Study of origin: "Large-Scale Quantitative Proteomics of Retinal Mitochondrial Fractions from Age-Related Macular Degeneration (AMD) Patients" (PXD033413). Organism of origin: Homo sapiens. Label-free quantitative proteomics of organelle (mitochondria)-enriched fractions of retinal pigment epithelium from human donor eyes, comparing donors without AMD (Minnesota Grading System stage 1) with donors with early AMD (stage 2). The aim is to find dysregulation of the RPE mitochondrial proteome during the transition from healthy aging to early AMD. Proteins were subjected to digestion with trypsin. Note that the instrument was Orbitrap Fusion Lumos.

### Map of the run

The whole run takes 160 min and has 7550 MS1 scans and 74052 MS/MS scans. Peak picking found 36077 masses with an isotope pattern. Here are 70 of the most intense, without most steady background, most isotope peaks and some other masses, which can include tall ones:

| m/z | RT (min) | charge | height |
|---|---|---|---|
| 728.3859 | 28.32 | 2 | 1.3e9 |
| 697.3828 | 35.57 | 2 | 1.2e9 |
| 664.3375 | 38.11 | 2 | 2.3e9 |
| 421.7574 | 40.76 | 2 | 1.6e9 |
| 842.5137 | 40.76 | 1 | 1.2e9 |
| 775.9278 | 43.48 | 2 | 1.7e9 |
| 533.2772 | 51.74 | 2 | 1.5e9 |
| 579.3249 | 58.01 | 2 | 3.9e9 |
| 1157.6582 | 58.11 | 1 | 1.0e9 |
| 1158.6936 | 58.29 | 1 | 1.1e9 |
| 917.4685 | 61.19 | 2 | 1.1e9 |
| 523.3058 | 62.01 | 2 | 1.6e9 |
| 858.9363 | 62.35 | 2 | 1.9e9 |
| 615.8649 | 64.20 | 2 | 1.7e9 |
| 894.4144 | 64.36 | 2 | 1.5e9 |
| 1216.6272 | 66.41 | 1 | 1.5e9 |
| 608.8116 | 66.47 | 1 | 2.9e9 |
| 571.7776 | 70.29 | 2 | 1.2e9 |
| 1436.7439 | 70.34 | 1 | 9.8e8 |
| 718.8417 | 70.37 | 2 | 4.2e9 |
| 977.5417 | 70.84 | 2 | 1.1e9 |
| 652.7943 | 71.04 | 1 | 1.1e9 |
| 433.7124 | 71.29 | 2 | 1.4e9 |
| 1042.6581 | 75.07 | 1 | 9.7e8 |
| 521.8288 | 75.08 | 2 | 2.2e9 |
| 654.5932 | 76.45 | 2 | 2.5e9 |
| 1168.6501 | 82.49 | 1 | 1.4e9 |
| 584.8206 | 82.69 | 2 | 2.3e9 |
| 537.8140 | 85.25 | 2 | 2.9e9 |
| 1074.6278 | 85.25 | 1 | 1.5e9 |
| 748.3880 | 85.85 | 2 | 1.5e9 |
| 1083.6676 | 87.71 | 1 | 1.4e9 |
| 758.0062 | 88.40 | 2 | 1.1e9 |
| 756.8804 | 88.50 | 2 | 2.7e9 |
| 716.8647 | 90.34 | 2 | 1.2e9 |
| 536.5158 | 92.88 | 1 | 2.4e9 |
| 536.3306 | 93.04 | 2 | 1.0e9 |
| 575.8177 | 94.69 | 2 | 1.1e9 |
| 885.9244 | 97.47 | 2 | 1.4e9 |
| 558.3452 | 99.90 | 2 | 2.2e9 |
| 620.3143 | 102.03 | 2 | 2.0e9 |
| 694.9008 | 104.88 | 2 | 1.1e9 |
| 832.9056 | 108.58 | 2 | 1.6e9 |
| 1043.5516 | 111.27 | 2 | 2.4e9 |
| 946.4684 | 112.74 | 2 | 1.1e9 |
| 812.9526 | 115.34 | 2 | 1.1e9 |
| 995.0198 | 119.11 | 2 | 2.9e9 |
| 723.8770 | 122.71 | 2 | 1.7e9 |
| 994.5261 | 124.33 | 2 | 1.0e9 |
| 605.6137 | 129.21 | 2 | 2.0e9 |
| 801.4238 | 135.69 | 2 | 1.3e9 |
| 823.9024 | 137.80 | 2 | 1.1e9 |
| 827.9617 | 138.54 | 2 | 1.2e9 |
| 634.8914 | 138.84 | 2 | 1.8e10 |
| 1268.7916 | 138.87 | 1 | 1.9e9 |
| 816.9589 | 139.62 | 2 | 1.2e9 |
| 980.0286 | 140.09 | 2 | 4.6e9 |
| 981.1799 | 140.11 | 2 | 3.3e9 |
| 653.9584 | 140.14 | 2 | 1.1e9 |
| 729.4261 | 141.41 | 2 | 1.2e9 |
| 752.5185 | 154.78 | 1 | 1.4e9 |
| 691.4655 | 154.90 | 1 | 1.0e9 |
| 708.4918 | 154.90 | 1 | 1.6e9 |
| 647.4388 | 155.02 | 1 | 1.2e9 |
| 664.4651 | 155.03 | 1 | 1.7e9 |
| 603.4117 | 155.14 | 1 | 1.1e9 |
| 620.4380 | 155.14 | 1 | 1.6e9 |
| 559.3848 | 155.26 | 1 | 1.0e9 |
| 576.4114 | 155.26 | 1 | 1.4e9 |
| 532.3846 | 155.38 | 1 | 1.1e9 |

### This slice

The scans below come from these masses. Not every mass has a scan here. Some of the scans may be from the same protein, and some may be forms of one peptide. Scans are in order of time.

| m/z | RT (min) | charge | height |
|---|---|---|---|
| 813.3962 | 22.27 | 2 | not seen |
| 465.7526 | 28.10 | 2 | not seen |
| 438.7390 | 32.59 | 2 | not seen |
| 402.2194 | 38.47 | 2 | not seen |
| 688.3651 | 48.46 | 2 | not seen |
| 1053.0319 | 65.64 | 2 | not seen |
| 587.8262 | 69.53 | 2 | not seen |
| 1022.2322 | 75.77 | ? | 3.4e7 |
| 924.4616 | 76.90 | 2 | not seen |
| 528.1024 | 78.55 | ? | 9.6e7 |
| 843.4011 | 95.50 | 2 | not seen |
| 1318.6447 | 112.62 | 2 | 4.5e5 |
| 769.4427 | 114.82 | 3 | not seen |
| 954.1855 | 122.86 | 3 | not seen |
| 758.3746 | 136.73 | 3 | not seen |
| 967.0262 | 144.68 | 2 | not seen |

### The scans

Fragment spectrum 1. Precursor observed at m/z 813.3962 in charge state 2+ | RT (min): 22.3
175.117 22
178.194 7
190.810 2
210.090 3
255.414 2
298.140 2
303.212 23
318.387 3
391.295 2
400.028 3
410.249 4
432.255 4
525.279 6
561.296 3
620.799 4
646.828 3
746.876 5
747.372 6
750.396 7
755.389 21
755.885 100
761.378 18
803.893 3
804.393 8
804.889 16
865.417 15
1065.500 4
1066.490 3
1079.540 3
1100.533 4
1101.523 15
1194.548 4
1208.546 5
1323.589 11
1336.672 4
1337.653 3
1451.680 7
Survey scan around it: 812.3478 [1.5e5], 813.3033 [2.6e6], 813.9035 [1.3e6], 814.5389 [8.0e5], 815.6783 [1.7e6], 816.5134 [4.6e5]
Proposed peptide: no reliable match

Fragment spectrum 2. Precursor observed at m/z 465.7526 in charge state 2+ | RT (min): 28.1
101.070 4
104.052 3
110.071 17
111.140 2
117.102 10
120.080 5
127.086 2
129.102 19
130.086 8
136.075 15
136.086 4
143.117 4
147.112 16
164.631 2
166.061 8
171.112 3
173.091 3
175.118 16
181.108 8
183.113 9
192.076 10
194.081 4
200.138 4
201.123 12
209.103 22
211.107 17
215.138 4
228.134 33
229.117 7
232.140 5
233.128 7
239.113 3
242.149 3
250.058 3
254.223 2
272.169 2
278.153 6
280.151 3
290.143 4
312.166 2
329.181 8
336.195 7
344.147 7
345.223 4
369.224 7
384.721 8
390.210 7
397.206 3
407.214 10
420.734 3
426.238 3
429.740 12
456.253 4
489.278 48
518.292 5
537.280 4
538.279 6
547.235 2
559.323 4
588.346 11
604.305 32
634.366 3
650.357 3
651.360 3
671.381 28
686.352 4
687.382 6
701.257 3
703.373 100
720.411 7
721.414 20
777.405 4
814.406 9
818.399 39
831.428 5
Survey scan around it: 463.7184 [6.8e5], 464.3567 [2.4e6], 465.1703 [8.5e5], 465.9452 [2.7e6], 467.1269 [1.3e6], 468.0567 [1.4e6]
Proposed peptide: VQVDGSIGR
Est. probability: 99%
Marked peaks: Imm-Q at 101.07, y1 at 175.12, a2 at 200.14, b2-NH3 at 211.11, b2 at 228.13, y2 at 232.14, y3 at 345.22, y8-H2O²⁺ at 407.21, y5 at 489.28, y6 at 604.31, y7-NH3 at 686.35, y7 at 703.37, y8-NH3 at 814.41, y8 at 831.43

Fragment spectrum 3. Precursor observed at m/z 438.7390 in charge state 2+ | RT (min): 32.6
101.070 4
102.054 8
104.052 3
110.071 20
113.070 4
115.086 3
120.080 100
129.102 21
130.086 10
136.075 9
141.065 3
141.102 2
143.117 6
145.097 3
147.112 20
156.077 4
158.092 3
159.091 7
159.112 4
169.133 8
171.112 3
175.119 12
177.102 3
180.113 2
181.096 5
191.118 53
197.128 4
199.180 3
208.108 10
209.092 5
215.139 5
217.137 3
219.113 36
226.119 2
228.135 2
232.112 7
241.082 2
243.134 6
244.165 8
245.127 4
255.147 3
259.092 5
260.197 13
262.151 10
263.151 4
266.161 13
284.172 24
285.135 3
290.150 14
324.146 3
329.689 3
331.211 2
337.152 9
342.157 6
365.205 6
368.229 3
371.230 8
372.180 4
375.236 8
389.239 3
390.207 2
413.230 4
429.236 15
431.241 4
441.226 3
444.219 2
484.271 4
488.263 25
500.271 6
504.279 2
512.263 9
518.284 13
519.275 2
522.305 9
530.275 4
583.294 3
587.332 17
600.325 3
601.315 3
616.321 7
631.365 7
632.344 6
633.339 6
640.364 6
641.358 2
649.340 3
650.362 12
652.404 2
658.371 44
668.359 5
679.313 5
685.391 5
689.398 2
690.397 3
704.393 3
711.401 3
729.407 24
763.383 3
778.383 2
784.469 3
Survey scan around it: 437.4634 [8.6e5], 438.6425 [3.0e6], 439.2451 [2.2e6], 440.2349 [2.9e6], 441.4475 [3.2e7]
Proposed peptide: FAAVGFHK
Est. probability: 99%
Marked peaks: Imm-H at 110.07, Imm-F at 120.08, y1-H2O at 129.10, y1-NH3 at 130.09, int. AV-CO at 143.12, y1 at 147.11, int. AV at 171.11, a2 at 191.12, b2 at 219.11, int. AVG at 228.14, y2-H2O at 266.16, y2 at 284.17, int. FH at 285.14, b3 at 290.15, y6²⁺ at 329.69, int. GFH at 342.16, y7²⁺ at 365.21, y3-H2O at 413.23, y3 at 431.24, int. VGFH at 441.23, y4 at 488.26, y5 at 587.33, y6 at 658.37, y7 at 729.41

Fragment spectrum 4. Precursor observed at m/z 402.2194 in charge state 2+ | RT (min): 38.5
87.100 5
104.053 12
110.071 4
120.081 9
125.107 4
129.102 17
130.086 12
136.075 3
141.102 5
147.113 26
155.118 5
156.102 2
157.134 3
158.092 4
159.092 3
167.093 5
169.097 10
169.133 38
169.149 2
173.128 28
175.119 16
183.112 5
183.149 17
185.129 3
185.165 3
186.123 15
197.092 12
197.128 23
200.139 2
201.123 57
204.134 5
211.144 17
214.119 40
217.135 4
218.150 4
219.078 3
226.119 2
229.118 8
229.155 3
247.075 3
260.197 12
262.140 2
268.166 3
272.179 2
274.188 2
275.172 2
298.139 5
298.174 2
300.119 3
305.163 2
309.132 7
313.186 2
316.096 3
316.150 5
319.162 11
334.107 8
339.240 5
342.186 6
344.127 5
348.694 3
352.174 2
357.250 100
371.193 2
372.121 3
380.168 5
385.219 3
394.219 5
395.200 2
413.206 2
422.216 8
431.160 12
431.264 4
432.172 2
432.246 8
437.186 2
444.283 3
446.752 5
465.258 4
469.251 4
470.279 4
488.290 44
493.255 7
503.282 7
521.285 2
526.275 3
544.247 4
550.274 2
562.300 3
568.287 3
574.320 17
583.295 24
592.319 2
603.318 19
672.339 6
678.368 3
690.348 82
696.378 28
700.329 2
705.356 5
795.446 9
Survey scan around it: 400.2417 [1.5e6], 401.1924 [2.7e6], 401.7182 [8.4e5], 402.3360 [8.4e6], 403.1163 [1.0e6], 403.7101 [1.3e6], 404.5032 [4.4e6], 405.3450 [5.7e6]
Proposed peptide: LSDMPLK
Est. probability: 99%
Marked peaks: Imm-M at 104.05, y1-H2O at 129.10, y1-NH3 at 130.09, y1 at 147.11, a2 at 173.13, b2-H2O at 183.11, int. PL-CO at 183.15, b2 at 201.12, int. PL at 211.14, int. DM-CO at 219.08, int. DM at 247.08, y2 at 260.20, b3-H2O at 298.14, int. SDM-H2O at 316.10, b3 at 316.15, int. SDM at 334.11, y3-H2O at 339.24, int. MPL at 342.19, int. DMP at 344.13, y3 at 357.25, int. SDMP at 431.16, y4-H2O at 470.28, y4 at 488.29, b5 at 544.25, y5 at 603.32, y6-H2O at 672.34, y6 at 690.35

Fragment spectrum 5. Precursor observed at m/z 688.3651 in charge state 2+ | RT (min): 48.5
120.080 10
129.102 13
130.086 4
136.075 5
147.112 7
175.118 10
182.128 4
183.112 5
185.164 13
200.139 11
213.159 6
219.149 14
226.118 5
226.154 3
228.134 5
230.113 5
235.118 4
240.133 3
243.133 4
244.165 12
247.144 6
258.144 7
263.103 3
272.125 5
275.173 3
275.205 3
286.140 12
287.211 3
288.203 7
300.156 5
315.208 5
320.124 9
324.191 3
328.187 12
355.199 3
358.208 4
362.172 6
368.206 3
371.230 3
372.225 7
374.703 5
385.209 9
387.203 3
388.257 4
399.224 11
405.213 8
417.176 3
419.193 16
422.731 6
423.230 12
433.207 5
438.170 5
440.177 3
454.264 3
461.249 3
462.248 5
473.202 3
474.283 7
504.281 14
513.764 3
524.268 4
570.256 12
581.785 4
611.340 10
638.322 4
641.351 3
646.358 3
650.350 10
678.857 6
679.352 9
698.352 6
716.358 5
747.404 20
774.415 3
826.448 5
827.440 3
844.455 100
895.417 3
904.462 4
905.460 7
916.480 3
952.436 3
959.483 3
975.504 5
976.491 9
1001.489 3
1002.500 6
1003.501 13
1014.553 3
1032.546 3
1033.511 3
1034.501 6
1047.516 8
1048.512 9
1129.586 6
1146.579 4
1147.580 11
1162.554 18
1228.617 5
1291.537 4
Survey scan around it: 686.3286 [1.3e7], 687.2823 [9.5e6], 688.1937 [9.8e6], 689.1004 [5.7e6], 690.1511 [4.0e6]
Proposed peptide: VFDGIPPPYDKK
Est. probability: 99%
Marked peaks: Imm-F at 120.08, y1-H2O at 129.10, y1-NH3 at 130.09, Imm-Y at 136.08, y1 at 147.11, a2 at 219.15, b2 at 247.14, y2 at 275.21, int. DGI at 286.14, int. FDG at 320.12, b3 at 362.17, y3-H2O at 372.23, b4 at 419.19, y7²⁺ at 422.73, int. FDGI at 433.21, int. PPYD at 473.20, int. PPPYD at 570.26, y5 at 650.35, precursor-H2O²⁺ at 679.35, int. PPPYDK at 698.35, y6 at 747.40, y7-H2O at 826.45, y7 at 844.46, y9 at 1014.55, y10 at 1129.59
Probably mixed in: VLDAMPHHWIR [z=2] - y1 at 175.12, b2 at 213.16, y2 at 288.20, b3 at 328.19, b4 at 399.22, y3 at 474.28, y4 at 611.34, y7 at 976.49, y9 at 1162.55

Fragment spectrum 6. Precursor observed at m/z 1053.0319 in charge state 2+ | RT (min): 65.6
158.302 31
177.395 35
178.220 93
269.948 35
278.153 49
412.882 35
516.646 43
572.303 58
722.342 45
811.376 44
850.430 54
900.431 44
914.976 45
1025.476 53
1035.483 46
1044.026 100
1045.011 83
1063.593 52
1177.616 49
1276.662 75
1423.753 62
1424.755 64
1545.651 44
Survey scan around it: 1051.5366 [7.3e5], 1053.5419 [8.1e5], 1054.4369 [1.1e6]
Proposed peptide: EKTDAHFVDVIKEDSLMK
Est. probability: 90%
Marked peaks: y2 at 278.15, y6 at 722.34, b7-H2O at 811.38, y7 at 850.43, b9-H2O at 1025.48, precursor-H2O²⁺ at 1044.03, y10 at 1177.62, y11 at 1276.66, y12 at 1423.75, y12 isotope at 1424.76

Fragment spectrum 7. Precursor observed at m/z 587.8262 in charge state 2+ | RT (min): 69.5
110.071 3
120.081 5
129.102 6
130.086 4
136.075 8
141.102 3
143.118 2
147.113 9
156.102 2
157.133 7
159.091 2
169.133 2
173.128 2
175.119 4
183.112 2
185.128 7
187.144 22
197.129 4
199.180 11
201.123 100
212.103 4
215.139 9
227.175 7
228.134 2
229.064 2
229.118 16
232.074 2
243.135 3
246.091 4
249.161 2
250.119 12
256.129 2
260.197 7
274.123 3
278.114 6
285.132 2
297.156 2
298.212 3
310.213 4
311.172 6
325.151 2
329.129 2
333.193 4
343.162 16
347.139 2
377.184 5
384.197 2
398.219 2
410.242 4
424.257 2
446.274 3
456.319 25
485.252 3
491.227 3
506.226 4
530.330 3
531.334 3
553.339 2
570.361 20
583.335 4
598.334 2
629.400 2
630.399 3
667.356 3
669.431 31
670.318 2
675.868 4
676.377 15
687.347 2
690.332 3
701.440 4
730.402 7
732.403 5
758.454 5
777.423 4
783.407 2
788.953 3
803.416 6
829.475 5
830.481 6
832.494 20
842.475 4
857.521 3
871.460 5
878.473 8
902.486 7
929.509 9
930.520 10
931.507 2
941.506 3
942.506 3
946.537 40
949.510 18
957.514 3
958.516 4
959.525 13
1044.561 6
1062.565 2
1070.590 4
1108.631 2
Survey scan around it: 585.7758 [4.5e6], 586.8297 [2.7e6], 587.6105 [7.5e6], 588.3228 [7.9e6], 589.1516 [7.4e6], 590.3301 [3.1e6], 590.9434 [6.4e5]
Proposed peptide: DINYVNPVIK
Est. probability: 99%
Marked peaks: y1-H2O at 129.10, y1-NH3 at 130.09, Imm-Y at 136.08, y1 at 147.11, int. PV-CO at 169.13, int. PV at 197.13, a2 at 201.12, int. NP at 212.10, int. IN at 228.13, b2 at 229.12, int. NY-CO at 250.12, y2 at 260.20, int. NY at 278.11, int. PVI at 310.21, int. VNP at 311.17, b3-H2O at 325.15, b3 at 343.16, int. NYV at 377.18, int. VNPV at 410.24, int. NPVI at 424.26, y4 at 456.32, int. NYVN at 491.23, b4 at 506.23, y5-NH3 at 553.34, y5 at 570.36, y6 at 669.43, y7 at 832.49, y8-NH3 at 929.51, y8-NH3 isotope at 930.52, y8 at 946.54

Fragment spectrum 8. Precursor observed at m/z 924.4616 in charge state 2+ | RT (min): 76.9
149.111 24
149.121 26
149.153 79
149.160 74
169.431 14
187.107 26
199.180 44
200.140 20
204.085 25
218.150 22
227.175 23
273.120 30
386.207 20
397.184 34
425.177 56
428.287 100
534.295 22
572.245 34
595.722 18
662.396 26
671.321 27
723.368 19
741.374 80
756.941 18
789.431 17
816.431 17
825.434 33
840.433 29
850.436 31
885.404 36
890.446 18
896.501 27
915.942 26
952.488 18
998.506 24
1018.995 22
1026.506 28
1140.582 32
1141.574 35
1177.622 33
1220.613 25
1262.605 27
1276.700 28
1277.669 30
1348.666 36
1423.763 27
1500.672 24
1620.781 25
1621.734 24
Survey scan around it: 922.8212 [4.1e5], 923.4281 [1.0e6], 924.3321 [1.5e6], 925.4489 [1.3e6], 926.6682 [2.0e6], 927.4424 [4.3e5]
Compared with scan 6, the neutral mass is about 257.14 Da lighter. The peaks in common include that scan's y7, y10 and y12.
Proposed peptide: TDAHFVDVIKEDSLMK
Est. probability: 90%
Marked peaks: a4 at 397.18, b4 at 425.18, b5 at 572.25, b6 at 671.32, y14²⁺ at 816.43, y7 at 850.44, b8 at 885.40, precursor-NH3²⁺ at 915.94, b9 at 998.51, y10 at 1177.62, y11 at 1276.70, y12 at 1423.76

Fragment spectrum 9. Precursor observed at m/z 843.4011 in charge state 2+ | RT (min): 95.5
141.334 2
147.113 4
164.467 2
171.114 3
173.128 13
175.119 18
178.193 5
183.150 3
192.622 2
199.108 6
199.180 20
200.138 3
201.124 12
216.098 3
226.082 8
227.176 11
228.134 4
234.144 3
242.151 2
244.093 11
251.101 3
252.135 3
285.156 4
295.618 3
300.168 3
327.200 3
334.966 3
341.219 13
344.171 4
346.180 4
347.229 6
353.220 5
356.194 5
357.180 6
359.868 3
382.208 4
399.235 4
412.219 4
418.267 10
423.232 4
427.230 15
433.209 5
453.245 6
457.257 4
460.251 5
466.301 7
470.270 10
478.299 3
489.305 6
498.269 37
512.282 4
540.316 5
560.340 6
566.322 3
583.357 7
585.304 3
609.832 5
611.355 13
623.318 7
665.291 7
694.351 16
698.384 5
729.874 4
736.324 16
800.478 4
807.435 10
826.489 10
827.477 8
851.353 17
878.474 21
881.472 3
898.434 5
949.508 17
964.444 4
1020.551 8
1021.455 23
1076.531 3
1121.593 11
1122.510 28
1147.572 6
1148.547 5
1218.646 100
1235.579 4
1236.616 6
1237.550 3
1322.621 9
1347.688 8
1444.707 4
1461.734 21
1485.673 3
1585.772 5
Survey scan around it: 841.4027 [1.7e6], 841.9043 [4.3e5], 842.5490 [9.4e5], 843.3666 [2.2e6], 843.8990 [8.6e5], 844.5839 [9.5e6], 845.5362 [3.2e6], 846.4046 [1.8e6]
Proposed peptide: SLYSLTGLDAGC[Carbamidomethyl]MAAR
Est. probability: 99%
Marked peaks: a2 at 173.13, y1 at 175.12, b2 at 201.12, int. DAG at 244.09, y3-NH3 at 300.17, b3-H2O at 346.18, int. GLDA at 357.18, b4-H2O at 433.21, y6 at 665.29, y7 at 736.32, y8 at 851.35, y9 at 964.44, y10 at 1021.46, y11 at 1122.51, y12 at 1235.58, y13 at 1322.62, y14 at 1485.67

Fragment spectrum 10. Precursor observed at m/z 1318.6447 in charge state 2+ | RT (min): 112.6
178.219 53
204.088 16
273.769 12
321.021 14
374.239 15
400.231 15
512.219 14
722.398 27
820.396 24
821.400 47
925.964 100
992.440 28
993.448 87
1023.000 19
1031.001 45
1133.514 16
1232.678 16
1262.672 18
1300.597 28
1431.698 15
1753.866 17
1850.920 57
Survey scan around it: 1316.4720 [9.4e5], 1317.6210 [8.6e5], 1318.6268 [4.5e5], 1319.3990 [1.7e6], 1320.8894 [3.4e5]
Proposed peptide: GLTWDAAAPPGPAPWEAPEPPQPQR
Est. probability: 60%
Could also be: another sequence or form, 40%
Marked peaks: y3 at 400.23, y6 at 722.40, y15-NH3²⁺ at 820.40, y17²⁺ at 925.96, y12 at 1431.70, y16 at 1753.87, y17 at 1850.92

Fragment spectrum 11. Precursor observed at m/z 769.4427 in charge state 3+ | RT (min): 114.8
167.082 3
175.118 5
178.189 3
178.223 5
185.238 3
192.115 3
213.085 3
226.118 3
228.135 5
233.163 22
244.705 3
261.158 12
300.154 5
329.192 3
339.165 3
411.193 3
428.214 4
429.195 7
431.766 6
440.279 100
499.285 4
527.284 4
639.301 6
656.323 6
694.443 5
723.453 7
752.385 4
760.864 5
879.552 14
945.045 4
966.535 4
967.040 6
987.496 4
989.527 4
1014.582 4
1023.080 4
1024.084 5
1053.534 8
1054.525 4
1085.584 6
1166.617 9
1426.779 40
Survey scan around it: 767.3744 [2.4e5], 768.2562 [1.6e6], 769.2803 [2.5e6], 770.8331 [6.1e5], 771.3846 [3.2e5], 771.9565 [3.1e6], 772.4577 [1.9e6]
Proposed peptide: no peptide assigned

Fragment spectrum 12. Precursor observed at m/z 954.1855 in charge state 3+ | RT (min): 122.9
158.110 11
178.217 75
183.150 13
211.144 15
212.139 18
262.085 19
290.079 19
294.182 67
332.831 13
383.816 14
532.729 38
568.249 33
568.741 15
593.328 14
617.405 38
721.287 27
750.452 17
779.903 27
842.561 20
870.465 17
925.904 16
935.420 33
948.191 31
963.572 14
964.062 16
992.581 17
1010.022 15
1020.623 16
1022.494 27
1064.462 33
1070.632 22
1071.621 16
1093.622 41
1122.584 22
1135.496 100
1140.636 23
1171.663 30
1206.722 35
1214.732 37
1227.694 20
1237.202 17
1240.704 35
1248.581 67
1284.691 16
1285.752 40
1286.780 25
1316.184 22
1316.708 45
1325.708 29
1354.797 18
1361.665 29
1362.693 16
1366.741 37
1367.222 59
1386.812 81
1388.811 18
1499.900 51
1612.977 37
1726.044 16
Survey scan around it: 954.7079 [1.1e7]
Proposed peptide: KTC[Carbamidomethyl]ESDTLEALLLTASERPKPLLFK
Est. probability: 99%
Marked peaks: int. PL-CO at 183.15, int. PL at 211.14, b2-H2O at 212.14, int. TC[Carbamidomethyl] at 262.09, int. C[Carbamidomethyl]E at 290.08, y2 at 294.18, b9²⁺ at 532.73, b10²⁺ at 568.25, y5 at 617.41, b6 at 721.29, y13²⁺ at 750.45, y7 at 842.56, b8 at 935.42, precursor-H2O³⁺ at 948.19, y17²⁺ at 963.57, b18²⁺ at 1010.02, b9 at 1064.46, y19²⁺ at 1070.63, b20²⁺ at 1122.58, b10 at 1135.50, y21²⁺ at 1171.66, y10 at 1214.73, y22-NH3²⁺ at 1227.69, b11 at 1248.58, y11 at 1285.75, y23²⁺ at 1316.18, b12 at 1361.67, y24²⁺ at 1366.74, y12 at 1386.81, y13 at 1499.90, y14 at 1612.98, y15 at 1726.04

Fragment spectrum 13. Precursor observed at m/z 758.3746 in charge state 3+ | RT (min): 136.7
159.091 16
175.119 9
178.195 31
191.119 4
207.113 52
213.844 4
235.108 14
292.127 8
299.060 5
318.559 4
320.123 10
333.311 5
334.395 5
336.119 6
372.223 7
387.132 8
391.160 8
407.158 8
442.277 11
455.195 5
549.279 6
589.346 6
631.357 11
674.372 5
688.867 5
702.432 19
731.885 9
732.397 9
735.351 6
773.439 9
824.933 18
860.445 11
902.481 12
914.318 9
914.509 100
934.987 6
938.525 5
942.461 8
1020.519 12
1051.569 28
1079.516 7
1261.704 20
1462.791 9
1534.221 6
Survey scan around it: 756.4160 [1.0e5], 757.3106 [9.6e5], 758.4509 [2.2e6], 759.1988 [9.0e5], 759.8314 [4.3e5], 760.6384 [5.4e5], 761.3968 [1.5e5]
Proposed peptide: AYGDFAWSNPLHPDIFPGLR
Est. probability: 99%
Marked peaks: Imm-W at 159.09, y1 at 175.12, a2 at 207.11, b2 at 235.11, b3 at 292.13, int. GDF at 320.12, int. YGD at 336.12, int. GDFA at 391.16, b4 at 407.16, y4 at 442.28, y5 at 589.35, y11²⁺ at 631.36, y6 at 702.43, y14²⁺ at 824.93, y15²⁺ at 860.45, y8 at 914.51, y9 at 1051.57, y11 at 1261.70, y13 at 1462.79

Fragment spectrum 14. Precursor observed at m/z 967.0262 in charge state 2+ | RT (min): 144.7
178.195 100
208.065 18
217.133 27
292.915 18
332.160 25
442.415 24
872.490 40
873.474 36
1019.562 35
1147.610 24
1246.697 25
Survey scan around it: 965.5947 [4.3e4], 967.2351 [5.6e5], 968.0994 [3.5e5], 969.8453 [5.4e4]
Proposed peptide: EIPFSLVQFPLWESLK
Est. probability: 90%
Marked peaks: int. PFS at 332.16, y7 at 872.49, y8 at 1019.56, y9 at 1147.61, y10 at 1246.70

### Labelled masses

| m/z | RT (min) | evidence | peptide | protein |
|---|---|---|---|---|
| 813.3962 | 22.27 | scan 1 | not assigned | - |
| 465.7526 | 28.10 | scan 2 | VQVDGSIGR | ADCY9 |
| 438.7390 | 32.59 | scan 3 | FAAVGFHK | HSD17B11 |
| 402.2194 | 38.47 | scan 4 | LSDMPLK | UGGT1 |
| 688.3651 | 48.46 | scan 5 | VFDGIPPPYDKK | RPL13A (or a close relative) |
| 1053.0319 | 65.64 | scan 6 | EKTDAHFVDVIKEDSLMK | ADCY9 |
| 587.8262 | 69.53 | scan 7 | DINYVNPVIK | C5 |
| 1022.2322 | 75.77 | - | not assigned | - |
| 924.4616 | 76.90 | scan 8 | TDAHFVDVIKEDSLMK | ADCY9 |
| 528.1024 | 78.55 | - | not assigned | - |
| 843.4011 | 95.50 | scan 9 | SLYSLTGLDAGC[Carbamidomethyl]MAAR | SLC26A1 |
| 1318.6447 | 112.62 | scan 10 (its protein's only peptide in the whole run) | GLTWDAAAPPGPAPWEAPEPPQPQR (uncertain) | MARVELD3, if the peptide is right (rests on one peptide) |
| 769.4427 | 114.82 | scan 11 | not assigned | - |
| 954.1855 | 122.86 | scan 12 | KTC[Carbamidomethyl]ESDTLEALLLTASERPKPLLFK | UGGT1 |
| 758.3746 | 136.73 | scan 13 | AYGDFAWSNPLHPDIFPGLR | SGPL1 |
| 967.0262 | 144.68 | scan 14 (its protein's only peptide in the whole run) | EIPFSLVQFPLWESLK | SLC25A26 (rests on one peptide) |

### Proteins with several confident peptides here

- Scans 2, 6 and 8: 3 peptides of Adenylate cyclase type 9 (ADCY9, O60503). These scans cover residues 722-739 and 1264-1272 of its 1353 residues.
- Scans 4 and 12: 2 peptides of UDP-glucose:glycoprotein glucosyltransferase 1 (UGGT1, Q9NYU2). These scans cover residues 157-181 and 1028-1034 of its 1555 residues.